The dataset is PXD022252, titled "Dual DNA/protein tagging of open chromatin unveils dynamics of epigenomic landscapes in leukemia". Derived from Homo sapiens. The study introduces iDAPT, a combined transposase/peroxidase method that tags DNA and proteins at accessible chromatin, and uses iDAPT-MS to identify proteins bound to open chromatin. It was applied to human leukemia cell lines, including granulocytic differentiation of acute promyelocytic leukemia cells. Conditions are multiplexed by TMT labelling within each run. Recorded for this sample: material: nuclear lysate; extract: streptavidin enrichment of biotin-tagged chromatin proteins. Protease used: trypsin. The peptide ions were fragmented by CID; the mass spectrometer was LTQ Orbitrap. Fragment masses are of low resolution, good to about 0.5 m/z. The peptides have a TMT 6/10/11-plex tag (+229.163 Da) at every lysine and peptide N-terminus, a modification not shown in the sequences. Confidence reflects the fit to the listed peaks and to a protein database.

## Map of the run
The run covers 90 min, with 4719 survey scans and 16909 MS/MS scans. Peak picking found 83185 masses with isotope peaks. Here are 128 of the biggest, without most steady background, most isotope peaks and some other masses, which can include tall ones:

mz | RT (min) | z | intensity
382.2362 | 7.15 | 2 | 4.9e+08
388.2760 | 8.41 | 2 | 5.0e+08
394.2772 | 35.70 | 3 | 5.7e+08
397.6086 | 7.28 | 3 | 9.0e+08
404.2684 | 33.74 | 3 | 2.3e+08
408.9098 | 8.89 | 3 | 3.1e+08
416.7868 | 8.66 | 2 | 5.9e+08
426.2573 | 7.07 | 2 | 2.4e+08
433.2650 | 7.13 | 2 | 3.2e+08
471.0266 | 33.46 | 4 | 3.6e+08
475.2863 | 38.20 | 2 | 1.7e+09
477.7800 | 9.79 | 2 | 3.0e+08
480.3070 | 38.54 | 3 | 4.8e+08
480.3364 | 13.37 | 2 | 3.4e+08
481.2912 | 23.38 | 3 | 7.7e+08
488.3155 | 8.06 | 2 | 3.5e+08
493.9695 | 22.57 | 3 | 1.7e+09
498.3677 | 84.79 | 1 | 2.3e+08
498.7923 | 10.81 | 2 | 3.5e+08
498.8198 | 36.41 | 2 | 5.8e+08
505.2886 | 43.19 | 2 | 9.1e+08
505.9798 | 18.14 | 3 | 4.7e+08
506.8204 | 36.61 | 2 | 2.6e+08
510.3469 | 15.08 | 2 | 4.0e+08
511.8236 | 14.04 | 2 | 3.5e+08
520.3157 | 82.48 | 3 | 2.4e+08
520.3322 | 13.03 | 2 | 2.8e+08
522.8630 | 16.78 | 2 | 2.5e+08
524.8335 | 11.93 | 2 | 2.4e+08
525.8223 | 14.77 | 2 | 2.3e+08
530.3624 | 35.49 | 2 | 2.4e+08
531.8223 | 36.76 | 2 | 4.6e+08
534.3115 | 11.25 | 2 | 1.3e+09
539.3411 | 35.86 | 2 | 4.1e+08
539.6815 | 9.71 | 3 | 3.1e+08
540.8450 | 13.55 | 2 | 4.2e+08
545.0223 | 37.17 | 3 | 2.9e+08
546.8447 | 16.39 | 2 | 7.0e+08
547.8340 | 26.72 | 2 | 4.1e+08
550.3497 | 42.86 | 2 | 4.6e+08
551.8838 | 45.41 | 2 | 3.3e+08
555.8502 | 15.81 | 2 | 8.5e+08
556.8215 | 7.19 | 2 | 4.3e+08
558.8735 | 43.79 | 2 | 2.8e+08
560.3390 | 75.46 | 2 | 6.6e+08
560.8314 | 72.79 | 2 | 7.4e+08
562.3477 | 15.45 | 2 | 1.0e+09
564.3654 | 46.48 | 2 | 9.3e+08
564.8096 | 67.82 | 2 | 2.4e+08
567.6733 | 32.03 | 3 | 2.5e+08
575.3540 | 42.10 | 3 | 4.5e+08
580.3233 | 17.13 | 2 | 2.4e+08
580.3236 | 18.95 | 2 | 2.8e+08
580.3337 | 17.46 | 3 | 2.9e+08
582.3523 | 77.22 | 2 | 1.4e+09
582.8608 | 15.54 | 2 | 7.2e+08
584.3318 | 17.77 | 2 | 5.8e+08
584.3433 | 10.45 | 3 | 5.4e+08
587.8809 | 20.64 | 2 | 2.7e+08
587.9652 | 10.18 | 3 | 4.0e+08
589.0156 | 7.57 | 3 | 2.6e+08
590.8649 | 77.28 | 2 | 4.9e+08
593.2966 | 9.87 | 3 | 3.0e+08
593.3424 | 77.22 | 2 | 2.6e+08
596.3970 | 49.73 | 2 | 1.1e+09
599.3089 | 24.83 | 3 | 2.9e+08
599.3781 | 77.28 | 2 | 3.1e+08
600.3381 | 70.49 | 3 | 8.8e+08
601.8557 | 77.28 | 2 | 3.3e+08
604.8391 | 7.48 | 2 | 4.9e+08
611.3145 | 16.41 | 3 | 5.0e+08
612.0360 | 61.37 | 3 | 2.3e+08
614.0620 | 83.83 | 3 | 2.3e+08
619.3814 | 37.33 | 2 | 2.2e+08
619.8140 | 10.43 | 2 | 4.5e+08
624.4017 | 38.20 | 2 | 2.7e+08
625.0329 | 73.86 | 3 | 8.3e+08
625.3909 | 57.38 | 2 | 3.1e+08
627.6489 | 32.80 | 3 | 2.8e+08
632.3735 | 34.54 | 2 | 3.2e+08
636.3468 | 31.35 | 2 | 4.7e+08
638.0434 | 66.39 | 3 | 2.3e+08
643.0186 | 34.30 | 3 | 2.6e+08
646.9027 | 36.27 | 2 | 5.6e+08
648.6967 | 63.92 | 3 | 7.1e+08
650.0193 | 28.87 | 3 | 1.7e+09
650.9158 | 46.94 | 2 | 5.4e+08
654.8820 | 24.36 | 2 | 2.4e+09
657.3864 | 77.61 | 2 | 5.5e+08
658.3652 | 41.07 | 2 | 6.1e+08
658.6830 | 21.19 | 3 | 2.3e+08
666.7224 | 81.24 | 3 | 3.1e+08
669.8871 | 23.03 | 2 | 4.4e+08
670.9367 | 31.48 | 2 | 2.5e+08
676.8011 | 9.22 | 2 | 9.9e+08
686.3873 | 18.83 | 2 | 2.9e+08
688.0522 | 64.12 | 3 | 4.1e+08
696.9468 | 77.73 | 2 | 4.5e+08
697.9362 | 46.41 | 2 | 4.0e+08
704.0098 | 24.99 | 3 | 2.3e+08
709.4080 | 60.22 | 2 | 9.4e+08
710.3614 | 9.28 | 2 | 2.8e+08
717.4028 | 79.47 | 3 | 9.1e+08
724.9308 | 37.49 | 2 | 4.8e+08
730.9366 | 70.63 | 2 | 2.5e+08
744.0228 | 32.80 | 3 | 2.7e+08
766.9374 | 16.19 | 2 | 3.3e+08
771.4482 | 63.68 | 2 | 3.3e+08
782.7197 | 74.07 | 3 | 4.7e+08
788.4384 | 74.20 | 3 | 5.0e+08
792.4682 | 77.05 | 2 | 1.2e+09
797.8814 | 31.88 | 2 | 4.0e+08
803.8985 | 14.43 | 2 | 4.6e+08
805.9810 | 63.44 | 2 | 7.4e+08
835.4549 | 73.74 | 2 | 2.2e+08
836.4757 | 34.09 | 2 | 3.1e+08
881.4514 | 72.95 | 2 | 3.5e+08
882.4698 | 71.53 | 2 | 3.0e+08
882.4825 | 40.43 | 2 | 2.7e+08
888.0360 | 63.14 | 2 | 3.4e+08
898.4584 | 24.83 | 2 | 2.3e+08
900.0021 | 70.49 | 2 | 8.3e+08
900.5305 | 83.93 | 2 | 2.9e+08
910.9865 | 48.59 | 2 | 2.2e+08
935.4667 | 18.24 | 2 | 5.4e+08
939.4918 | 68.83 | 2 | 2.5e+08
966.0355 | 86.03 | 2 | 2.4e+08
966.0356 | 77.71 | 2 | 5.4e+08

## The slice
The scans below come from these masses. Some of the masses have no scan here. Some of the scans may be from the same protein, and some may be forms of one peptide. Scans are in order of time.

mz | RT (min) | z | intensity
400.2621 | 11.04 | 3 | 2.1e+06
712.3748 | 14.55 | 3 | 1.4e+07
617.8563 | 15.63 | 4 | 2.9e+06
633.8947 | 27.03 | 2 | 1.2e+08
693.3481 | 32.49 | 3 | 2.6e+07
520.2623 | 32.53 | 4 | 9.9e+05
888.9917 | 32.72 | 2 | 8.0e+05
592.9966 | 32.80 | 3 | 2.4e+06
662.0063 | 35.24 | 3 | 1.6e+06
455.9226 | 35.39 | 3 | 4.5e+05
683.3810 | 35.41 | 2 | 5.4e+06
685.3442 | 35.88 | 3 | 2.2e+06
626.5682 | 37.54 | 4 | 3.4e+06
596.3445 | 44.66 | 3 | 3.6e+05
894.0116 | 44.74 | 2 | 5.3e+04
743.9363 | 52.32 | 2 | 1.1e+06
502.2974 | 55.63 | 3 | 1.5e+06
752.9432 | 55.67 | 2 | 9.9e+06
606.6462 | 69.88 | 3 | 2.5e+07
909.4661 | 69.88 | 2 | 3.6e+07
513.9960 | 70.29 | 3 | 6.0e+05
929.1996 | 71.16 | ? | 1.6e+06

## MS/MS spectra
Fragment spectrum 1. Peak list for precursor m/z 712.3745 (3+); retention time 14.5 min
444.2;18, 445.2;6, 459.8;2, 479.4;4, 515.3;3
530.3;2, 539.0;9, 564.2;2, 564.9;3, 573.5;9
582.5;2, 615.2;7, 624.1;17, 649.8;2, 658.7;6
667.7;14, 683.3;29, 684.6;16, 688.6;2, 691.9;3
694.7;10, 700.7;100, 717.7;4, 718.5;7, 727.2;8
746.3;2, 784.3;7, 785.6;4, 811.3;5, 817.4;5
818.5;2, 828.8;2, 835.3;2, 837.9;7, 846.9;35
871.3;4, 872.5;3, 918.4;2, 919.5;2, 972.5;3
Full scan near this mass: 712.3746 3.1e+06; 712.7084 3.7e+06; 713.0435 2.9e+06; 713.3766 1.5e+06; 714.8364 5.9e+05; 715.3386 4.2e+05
Fragment matches: 444.2 (y4), 515.3 (y5 +A), 683.3 (y7 +PA), 784.3 (y8 +T), 871.3 (y9 +S), 972.5 (y10 +T), 746.3 (b6), 817.4 (b7 +A), 918.4 (b8 +T), 539.0 (b10++ +GT), 727.2 (b14++), 846.9 (b17++ +PAA), 445.2 (y4 M+1), 818.5 (b7 M+1), 872.5 (y9 M+1)
Peptide: SLSSAAATGTSTSTPAAPTAR
Probability: 99%
Alternative assignments: none
From: Ribosomal L1 domain-containing protein 1 (RSL1D1, O76021)

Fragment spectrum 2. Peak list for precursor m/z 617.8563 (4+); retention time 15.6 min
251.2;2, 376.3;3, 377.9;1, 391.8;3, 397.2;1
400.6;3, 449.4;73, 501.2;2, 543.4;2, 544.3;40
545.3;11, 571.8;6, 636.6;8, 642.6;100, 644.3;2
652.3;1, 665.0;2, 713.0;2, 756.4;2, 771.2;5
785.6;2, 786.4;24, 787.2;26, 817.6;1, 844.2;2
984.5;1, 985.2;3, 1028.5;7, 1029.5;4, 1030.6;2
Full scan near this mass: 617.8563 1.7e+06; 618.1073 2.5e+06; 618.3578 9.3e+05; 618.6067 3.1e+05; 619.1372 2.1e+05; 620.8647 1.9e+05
Fragment matches: 376.3 (y1 +K), 544.3 (y3 +PA), 756.4 (y5 +PD), 786.4 (y11++), 501.2 (b2 +RD), 251.2 (b2++), 391.8 (b5++ +PAL), 449.4 (b6++ +N[+0.9840]), 984.5 (b7 +S), 571.8 (b12+++), 642.6 (b14+++ +PD), 545.3 (y3 M+1)
Peptide: RDPALN[+0.9840]SGVSQKPDPAK
Probability: 98%
Alternative assignments: none
From: DNA topoisomerase 2-alpha (TOP2A, P11388)

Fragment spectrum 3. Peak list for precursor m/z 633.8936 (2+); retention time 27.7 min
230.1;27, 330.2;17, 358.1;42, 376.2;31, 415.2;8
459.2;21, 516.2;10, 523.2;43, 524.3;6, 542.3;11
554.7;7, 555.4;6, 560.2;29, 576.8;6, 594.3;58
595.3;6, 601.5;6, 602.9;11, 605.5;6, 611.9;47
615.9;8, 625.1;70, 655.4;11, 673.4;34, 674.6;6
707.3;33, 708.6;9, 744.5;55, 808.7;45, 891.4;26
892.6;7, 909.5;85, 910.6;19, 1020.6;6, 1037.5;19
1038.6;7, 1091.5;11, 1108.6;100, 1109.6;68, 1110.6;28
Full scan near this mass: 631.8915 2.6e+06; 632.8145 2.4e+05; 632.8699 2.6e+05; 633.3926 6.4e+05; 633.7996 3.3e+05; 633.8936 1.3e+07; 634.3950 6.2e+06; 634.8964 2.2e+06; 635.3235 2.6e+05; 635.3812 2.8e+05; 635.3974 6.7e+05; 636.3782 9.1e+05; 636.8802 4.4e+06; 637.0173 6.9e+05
Fragment matches: 376.2 (y1 +K), 523.2 (y2 +F), 594.3 (y3 +A), 707.3 (y4 +L), 909.5 (y6 +TT), 358.1 (b1 +Q), 459.2 (b2 +T), 560.2 (b3 +T), 673.4 (b4 +L), 744.5 (b5 +A), 891.4 (b6 +F), 542.3 (b3-H2O), 655.4 (b4-H2O), 330.2 (a1), 625.1 (precursor-H2O++), 524.3 (y2 M+1), 595.3 (y3 M+1), 674.6 (b4 M+1), 910.6 (y6 M+1)
Peptide: QTTLAFK
Probability: 99%
Alternative assignments: none
From: DNA topoisomerase 2-alpha (TOP2A, P11388)

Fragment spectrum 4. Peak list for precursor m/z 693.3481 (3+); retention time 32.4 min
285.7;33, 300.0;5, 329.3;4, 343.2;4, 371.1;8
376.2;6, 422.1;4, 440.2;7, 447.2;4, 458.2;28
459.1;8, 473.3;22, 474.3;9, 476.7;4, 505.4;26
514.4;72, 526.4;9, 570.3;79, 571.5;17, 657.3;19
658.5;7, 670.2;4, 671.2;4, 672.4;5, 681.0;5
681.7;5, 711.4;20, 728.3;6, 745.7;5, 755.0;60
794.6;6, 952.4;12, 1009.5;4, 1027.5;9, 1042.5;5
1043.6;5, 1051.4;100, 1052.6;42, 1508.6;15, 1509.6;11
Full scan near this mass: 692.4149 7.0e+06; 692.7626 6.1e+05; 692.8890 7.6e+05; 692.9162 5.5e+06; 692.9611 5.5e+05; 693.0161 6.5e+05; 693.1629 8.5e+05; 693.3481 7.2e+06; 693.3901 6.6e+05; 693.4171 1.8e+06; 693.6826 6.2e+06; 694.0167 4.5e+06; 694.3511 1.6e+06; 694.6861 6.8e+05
Fragment matches: 376.2 (y1 +K), 473.3 (y2 +P), 570.3 (y3 +P), 285.7 (y3++), 657.3 (y4 +S), 329.3 (y4++), 728.3 (y5 +A), 422.1 (y6++ +D), 1027.5 (y8 +PS), 514.4 (y8++), 952.4 (b6), 476.7 (b6++), 1051.4 (b7 +V), 526.4 (b7++), 1508.6 (b12), 755.0 (b12++), 1009.5 (y8-H2O), 505.4 (y8-H2O++), 672.4 (b4-H2O), 745.7 (b12-H2O++), 711.4 (b11++ or y5-NH3), 474.3 (y2 M+1), 571.5 (y3 M+1), 658.5 (y4 M+1), 1052.6 (b7 M+1), 1509.6 (b12 M+1)
Peptide: TDDEDFVPSDASPPK
Probability: 99%
Alternative assignments: none
From: DNA topoisomerase 2-alpha (TOP2A, P11388)

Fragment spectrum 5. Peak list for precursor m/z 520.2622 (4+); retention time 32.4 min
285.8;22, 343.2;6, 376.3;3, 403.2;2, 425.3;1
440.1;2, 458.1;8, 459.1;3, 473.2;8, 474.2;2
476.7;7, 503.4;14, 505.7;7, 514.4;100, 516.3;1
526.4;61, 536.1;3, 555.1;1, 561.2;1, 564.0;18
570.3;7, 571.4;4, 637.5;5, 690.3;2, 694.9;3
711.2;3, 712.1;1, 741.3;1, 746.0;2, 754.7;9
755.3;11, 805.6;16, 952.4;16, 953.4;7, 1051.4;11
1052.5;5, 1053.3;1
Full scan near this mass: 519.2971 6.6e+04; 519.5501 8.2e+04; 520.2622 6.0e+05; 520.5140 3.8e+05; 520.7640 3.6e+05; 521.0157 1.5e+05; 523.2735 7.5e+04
Same neutral mass as scan 4, in a different charge state and at about the same time. Shared peaks include scan 4's b7, b7++, b12++, y1, y2, y3, y3++ and y8++.
Fragment matches: 376.3 (y1 +K), 473.2 (y2 +P), 570.3 (y3 +P), 285.8 (y3++), 514.4 (y8++), 564.0 (y9++ +V), 637.5 (y10++ +F), 694.9 (y11++ +D), 561.2 (b3 +TDD), 690.3 (b4 +E), 952.4 (b6 +DF), 476.7 (b6++), 1051.4 (b7 +V), 526.4 (b7++), 711.2 (b11++), 755.3 (b12++ +S), 746.0 (b12-H2O++), 474.2 (y2 M+1), 953.4 (b6 M+1), 1052.5 (b7 M+1)
Peptide: TDDEDFVPSDASPPK
Probability: 99%
Alternative assignments: none
From: DNA topoisomerase 2-alpha (TOP2A, P11388)

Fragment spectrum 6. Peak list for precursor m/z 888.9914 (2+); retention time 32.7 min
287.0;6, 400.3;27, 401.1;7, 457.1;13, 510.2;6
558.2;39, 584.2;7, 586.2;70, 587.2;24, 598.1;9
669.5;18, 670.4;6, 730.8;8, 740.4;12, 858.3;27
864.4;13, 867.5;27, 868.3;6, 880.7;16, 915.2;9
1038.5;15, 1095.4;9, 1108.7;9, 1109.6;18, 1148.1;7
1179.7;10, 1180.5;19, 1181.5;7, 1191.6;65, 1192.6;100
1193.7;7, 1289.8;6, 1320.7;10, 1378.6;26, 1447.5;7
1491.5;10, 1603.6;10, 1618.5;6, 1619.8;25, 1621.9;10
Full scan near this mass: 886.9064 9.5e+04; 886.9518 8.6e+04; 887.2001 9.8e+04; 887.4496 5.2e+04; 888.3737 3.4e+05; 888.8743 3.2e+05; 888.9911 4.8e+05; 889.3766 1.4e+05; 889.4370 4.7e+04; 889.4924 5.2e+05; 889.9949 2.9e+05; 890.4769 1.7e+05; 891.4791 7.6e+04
Fragment matches: 669.5 (y7), 1191.6 (y13), 1320.7 (y14 +E), 586.2 (b4), 1108.7 (b10), 1179.7 (b11 +A), 400.3 (y4 or b2), 740.4 (b6 or y8), 587.2 (b4 M+1), 670.4 (y7 M+1)
Peptide: GLGEPGPSLAAPTPGAR
Probability: 90%
Alternative assignments: none
From: Trinucleotide repeat-containing gene 18 protein (TNRC18, O15417)

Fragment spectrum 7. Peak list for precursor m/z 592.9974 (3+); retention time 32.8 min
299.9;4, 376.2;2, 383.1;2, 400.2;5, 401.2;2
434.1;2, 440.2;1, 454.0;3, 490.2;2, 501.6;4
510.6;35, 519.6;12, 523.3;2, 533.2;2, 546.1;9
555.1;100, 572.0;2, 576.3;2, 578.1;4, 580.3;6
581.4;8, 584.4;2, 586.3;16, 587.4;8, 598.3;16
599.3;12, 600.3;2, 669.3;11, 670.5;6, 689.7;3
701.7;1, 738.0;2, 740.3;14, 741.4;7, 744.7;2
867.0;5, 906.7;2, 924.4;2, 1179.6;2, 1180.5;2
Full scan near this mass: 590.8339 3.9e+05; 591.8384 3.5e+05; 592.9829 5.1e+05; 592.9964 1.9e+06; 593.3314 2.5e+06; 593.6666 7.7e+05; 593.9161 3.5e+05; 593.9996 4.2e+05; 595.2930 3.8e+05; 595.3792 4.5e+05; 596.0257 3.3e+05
Same neutral mass as scan 6, in a different charge state and at about the same time. Recurring here: scan 6's b4, b11 and y7.
Fragment matches: 598.3 (y6), 669.3 (y7 +A), 586.3 (b4), 924.4 (b8), 555.1 (b10++ +LA), 1179.6 (b11 +A), 738.0 (b14++ +PTP), 580.3 (y6-H2O), 510.6 (b9-H2O++ or y11-H2O++), 519.6 (y11++ or b9++), 740.3 (y8 or b6), 587.4 (b4 M+1), 670.5 (y7 M+1)
Peptide: GLGEPGPSLAAPTPGAR
Probability: 90%
Alternative assignments: none
From: Trinucleotide repeat-containing gene 18 protein (TNRC18, O15417)

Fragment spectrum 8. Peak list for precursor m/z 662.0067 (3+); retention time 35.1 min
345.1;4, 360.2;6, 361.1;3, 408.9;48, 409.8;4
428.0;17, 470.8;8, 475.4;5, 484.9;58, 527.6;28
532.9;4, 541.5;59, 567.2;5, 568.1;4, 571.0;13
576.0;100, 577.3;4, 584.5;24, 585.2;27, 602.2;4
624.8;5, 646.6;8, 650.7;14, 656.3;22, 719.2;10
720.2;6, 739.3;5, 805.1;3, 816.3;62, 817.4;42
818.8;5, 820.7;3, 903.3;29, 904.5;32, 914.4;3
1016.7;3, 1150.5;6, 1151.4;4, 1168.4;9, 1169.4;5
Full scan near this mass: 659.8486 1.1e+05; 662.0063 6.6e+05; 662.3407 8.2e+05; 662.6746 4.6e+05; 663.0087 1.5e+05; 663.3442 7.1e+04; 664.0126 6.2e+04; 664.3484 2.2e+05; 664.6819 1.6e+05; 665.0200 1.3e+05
Fragment matches: 719.2 (y6), 360.2 (y6++), 816.3 (y7 +P), 408.9 (y7++), 903.3 (y8 +S), 345.1 (b1 +D), 602.2 (b4 +LGS), 739.3 (b5 +H), 428.0 (b6++ +D), 484.9 (b7++ +N), 541.5 (b8++ +L), 1168.4 (b9 +S), 584.5 (b9++), 805.1 (b13++), 1150.5 (b9-H2O), 576.0 (b9-H2O++ or b9-NH3++), 656.3 (precursor-H2O+++), 720.2 (y6 M+1), 817.4 (y7 M+1), 1169.4 (b9 M+1)
Peptide: DLGSHDNLSPPFVNSR
Probability: 99%
Alternative assignments: none
From: Transcription factor 4 (TCF4, P15884)

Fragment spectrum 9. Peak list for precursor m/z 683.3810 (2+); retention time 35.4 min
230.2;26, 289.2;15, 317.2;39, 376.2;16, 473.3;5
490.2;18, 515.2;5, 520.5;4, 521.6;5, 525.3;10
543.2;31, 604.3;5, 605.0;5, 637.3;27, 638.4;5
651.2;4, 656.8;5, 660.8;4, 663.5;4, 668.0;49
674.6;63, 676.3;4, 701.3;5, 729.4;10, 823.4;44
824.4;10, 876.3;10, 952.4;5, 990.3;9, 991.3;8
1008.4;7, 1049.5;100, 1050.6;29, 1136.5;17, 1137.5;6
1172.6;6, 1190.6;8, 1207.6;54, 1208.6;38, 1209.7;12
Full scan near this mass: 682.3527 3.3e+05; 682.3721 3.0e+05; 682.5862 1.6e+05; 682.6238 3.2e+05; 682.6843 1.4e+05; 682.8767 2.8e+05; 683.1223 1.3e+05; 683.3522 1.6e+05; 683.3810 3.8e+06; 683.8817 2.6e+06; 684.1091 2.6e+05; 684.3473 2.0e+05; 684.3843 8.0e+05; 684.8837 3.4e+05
Fragment matches: 376.2 (y1 +K), 490.2 (y2 +N), 637.3 (y3 +F), 823.4 (y4 +W), 952.4 (y5 +E), 1049.5 (y6 +P), 317.2 (b1 +S), 543.2 (b3 +PE), 729.4 (b4 +W), 876.3 (b5 +F), 990.3 (b6 +N), 473.3 (y2-NH3), 289.2 (a1), 515.2 (a3), 701.3 (a4), 525.3 (b3-H2O or y6++), 674.6 (precursor-H2O++), 638.4 (y3 M+1), 824.4 (y4 M+1), 1050.6 (y6 M+1)
Peptide: SPEWFNK
Probability: 99%
Alternative assignments: none
From: Transmembrane protein 242 (TMEM242, Q9NWH2)

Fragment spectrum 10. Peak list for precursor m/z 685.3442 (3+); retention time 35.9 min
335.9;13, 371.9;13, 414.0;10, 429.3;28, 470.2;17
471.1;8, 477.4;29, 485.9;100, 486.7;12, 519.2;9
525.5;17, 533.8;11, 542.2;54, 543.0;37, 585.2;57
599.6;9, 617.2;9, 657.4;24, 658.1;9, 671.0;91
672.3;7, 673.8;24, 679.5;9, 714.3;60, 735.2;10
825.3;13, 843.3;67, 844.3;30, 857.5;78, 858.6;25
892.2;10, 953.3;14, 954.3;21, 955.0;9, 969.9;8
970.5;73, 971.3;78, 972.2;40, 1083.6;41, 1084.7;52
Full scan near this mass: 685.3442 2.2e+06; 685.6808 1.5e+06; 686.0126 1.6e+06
Fragment matches: 470.2 (y4), 585.2 (y5 +D), 714.3 (y6 +E), 843.3 (y7 +E), 971.3 (y8 +Q), 1084.7 (y9 +L), 599.6 (y10++ +L), 371.9 (b5++), 970.5 (b7 +DL), 1083.6 (b8 +L), 542.2 (b8++), 671.0 (b10++ +QE), 735.2 (b11++ +E), 892.2 (b14++ +DES[-18.0106]), 825.3 (y7-H2O), 477.4 (y8-H2O++), 485.9 (b7++ or y8++), 857.5 (b6 or b13++), 679.5 (precursor-H2O+++), 844.3 (y7 M+1), 972.2 (y8 M+1)
Peptide: AIEQADLLQEEDES[-18.0106]PR
Probability: 45%
Alternative assignments: AIEQADLLQEEDE[-18.0106]SPR - 30%; AIEQADLLQEED[-18.0106]ESPR - 15%
Too few site-determining ions to place the modification firmly.
From: AP-1 complex subunit sigma-1A (AP1S1, P61966)

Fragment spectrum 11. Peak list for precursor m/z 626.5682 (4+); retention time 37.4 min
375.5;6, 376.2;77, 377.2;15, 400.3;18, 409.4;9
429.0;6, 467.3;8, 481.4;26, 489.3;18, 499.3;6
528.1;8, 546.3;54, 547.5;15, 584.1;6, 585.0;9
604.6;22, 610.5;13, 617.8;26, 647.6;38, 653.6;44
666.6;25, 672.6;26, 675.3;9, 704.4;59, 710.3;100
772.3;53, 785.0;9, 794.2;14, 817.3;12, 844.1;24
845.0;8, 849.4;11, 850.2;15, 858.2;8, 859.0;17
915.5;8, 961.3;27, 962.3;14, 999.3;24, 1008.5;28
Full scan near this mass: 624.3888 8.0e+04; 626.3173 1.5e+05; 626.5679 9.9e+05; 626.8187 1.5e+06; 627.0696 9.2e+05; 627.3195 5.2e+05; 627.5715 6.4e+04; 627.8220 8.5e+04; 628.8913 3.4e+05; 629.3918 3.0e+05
Fragment matches: 376.2 (y1 +K), 489.3 (y2 +L), 546.3 (y3 +G), 675.3 (y4 +E), 772.3 (y12++), 844.1 (y14++ +GS), 817.3 (b5), 961.3 (b7 +GS), 794.2 (b13++), 858.2 (b14++ +E), 585.0 (b9-H2O++), 785.0 (b13-H2O++), 849.4 (b14-H2O++), 377.2 (y1 M+1), 962.3 (b7 M+1)
Peptide: NENTEGSPQEDGVELEGLK
Probability: 90%
Alternative assignments: none
From: DNA topoisomerase 2-alpha (TOP2A, P11388)

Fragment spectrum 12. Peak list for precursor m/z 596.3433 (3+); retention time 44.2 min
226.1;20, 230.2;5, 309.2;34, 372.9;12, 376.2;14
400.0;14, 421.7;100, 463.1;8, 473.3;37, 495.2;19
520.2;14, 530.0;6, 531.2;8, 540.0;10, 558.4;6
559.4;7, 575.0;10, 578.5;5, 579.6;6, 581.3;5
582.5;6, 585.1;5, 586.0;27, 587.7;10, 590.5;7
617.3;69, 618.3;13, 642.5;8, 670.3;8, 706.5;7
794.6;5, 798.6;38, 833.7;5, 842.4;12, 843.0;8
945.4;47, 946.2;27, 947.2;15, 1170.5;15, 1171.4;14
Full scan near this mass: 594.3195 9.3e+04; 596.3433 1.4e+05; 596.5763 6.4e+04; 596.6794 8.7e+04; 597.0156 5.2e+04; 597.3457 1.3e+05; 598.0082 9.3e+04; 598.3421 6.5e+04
Fragment matches: 376.2 (y1 +K), 463.1 (y2 +S), 520.2 (y3 +G), 617.3 (y4 +P), 309.2 (y4++), 842.4 (y6 +PQ), 421.7 (y6++), 495.2 (y7++ +F), 559.4 (y8++ +Q), 670.3 (b4), 945.4 (b6 +QF), 473.3 (b6++), 1170.5 (b8 +PQ), 586.0 (b8++), 706.5 (b11++ +PGS), 590.5 (precursor-H2O+++), 618.3 (y4 M+1), 946.2 (b6 M+1), 1171.4 (b8 M+1)
Peptide: NNVLQFPQPGSK
Probability: 99%
Alternative assignments: none
From: Transcription initiation factor TFIID subunit 3 (TAF3, Q5VWG9)

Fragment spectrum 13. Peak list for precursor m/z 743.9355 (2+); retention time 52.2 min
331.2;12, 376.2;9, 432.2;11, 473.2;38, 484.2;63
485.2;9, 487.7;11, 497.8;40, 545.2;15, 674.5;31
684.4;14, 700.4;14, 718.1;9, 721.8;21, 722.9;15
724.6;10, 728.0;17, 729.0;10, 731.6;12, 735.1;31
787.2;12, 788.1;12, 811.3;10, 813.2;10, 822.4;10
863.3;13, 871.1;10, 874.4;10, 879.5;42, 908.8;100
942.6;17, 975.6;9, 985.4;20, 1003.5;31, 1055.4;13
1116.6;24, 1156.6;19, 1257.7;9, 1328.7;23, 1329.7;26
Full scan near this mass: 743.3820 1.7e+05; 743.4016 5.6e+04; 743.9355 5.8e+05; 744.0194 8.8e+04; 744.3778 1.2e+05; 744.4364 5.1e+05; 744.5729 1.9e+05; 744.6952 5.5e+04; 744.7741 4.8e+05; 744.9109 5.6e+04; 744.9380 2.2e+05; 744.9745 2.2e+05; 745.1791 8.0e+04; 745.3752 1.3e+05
Fragment matches: 484.2 (y4), 700.4 (y6 +SE), 813.2 (y7 +I), 942.6 (y8 +E), 1055.4 (y9 +I), 1156.6 (y10 +T), 331.2 (b1 +T), 432.2 (b2 +T), 545.2 (b3 +I), 674.5 (b4 +E), 787.2 (b5 +I), 874.4 (b6 +S), 1003.5 (b7 +E), 1116.6 (b8 +L), 985.4 (b7-H2O), 735.1 (precursor-H2O++), 485.2 (y4 M+1)
Peptide: TTIEISELPVR
Probability: 99%
Alternative assignments: none
From: DNA topoisomerase 2-alpha (TOP2A, P11388)

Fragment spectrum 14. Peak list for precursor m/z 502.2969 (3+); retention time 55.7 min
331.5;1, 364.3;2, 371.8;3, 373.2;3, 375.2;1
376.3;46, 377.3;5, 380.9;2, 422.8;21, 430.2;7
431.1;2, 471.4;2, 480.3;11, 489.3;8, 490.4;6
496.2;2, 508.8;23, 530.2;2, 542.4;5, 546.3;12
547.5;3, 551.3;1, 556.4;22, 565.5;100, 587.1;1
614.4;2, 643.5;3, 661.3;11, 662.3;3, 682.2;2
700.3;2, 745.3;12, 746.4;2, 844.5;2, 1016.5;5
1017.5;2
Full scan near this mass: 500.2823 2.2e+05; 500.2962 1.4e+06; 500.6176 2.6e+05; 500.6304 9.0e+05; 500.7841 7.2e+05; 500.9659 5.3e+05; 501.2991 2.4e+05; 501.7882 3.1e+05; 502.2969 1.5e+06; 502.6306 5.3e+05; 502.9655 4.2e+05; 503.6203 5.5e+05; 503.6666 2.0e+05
Fragment matches: 376.3 (y1 +K), 489.3 (y2 +L), 546.3 (y3 +G), 661.3 (y4 +D), 430.2 (b2 +SI), 745.3 (b5 +PSM), 373.2 (b5++), 844.5 (b6 +V), 422.8 (b6++), 480.3 (b7++ +D), 1016.5 (b8 +G), 508.8 (b8++), 565.5 (b9++ +L), 643.5 (y4-H2O), 371.8 (y5-H2O++), 556.4 (b9-H2O++), 377.3 (y1 M+1), 431.1 (b2 M+1), 547.5 (y3 M+1), 662.3 (y4 M+1), 746.4 (b5 M+1), 1017.5 (b8 M+1)
Peptide: SIPSMVDGLK
Probability: 99%
Alternative assignments: none
From: DNA topoisomerase 2-alpha (TOP2A, P11388)

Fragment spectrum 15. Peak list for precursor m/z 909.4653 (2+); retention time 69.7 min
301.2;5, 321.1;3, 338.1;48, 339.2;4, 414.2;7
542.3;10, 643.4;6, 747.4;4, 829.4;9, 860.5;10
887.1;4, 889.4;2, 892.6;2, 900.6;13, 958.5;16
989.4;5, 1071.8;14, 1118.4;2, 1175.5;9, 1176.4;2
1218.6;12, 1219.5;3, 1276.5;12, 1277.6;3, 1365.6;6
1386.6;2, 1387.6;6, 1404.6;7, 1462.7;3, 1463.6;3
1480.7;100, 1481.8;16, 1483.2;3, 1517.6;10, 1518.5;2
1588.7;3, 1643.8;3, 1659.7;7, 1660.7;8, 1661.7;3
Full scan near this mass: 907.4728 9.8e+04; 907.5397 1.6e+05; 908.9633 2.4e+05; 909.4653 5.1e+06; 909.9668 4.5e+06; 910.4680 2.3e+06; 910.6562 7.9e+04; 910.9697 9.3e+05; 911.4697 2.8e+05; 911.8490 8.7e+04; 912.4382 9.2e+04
Fragment matches: 338.1 (y2 +YR), 747.4 (y5 +FFD), 860.5 (y6 +L), 989.4 (y7 +E), 1118.4 (y8 +E), 1175.5 (y9 +G), 1276.5 (y10 +T), 1404.6 (y11 +Q), 1517.6 (y12 +I), 301.2 (b1 +A), 414.2 (b2 +I), 542.3 (b3 +Q), 643.4 (b4 +T), 829.4 (b6 +GE), 958.5 (b7 +E), 1218.6 (b9 +LF), 1365.6 (b10 +F), 1480.7 (b11 +D), 1643.8 (b12 +Y), 321.1 (y2-NH3), 1386.6 (y11-H2O), 1387.6 (y11-NH3), 1462.7 (b11-H2O), 900.6 (precursor-H2O++), 1176.4 (y9 M+1), 1219.5 (b9 M+1), 1277.6 (y10 M+1), 1481.8 (b11 M+1), 1518.5 (y12 M+1)
Peptide: AIQTGEELFFDYR
Probability: 99%
Alternative assignments: none
From: Histone-lysine N-methyltransferase EZH2 (EZH2, Q15910)

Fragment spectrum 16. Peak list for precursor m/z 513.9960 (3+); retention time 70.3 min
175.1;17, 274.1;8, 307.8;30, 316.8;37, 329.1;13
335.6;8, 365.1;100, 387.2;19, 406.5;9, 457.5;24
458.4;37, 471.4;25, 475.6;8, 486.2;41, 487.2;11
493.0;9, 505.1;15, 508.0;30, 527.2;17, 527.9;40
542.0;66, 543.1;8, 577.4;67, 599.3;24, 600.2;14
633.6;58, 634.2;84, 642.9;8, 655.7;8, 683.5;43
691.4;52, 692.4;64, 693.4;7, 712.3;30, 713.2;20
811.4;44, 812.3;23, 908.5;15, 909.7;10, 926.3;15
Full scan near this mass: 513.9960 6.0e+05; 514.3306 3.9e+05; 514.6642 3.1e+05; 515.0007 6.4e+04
Fragment matches: 175.1 (y1 +R), 274.1 (y2 +V), 387.2 (y3 +L), 486.2 (y4 +V), 811.4 (y7 +VLI), 406.5 (y7++), 926.3 (y8 +D), 542.0 (y9++ +R), 458.4 (b2 +ID), 307.8 (b3++ +R), 365.1 (b4++ +D), 471.4 (b6++ +VL), 527.9 (b7++ +I), 577.4 (b8++ +V), 634.2 (b9++ +L), 683.5 (b10++ +V), 908.5 (y8-H2O), 599.3 (y5 or y10++), 712.3 (y6 or b4-NH3), 508.0 (precursor-H2O+++), 487.2 (y4 M+1), 812.3 (y7 M+1), 909.7 (y8-H2O M+1)
Peptide: IDRDVLIVLVR
Probability: 99%
Alternative assignments: none
From: Isoform Beta-II of Protein kinase C beta type (PRKCB, P05771-2) (or a close relative)

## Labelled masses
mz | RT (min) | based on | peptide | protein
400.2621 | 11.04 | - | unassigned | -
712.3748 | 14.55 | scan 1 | SLSSAAATGTSTSTPAAPTAR | RSL1D1
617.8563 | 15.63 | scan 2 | RDPALN[+0.9840]SGVSQKPDPAK | TOP2A
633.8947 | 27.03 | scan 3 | QTTLAFK | TOP2A
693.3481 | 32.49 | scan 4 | TDDEDFVPSDASPPK | TOP2A
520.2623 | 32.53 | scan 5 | TDDEDFVPSDASPPK | TOP2A
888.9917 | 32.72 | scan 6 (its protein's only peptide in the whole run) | GLGEPGPSLAAPTPGAR | TNRC18 (rests on one peptide)
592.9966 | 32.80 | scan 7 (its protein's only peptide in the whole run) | GLGEPGPSLAAPTPGAR | TNRC18 (rests on one peptide)
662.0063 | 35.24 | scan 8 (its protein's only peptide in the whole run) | DLGSHDNLSPPFVNSR | TCF4 (rests on one peptide)
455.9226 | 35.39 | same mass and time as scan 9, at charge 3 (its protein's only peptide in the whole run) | SPEWFNK | TMEM242 (rests on one peptide)
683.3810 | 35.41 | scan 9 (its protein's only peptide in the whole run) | SPEWFNK | TMEM242 (rests on one peptide)
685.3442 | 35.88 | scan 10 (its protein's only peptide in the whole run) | AIEQADLLQEEDES[-18.0106]PR (site uncertain) | AP1S1 (rests on one peptide)
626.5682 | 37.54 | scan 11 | NENTEGSPQEDGVELEGLK | TOP2A
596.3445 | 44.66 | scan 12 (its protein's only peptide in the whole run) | NNVLQFPQPGSK | TAF3 (rests on one peptide)
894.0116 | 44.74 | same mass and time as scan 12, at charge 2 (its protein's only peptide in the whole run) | NNVLQFPQPGSK | TAF3 (rests on one peptide)
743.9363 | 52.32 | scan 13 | TTIEISELPVR | TOP2A
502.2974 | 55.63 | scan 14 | SIPSMVDGLK | TOP2A
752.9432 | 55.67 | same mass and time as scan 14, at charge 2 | SIPSMVDGLK | TOP2A
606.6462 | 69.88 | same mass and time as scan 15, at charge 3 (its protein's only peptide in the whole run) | AIQTGEELFFDYR | EZH2 (rests on one peptide)
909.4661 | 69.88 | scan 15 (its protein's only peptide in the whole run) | AIQTGEELFFDYR | EZH2 (rests on one peptide)
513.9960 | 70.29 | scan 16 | IDRDVLIVLVR | PRKCB (or a close relative)
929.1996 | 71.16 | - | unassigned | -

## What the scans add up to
- Scans 2, 3, 4, 5, 11, 13 and 14: 6 peptides of DNA topoisomerase 2-alpha (TOP2A, P11388). These scans cover residues 714-723, 919-929, 1241-1259, 1277-1283, 1343-1357 and 1443-1459 of its 1531 residues.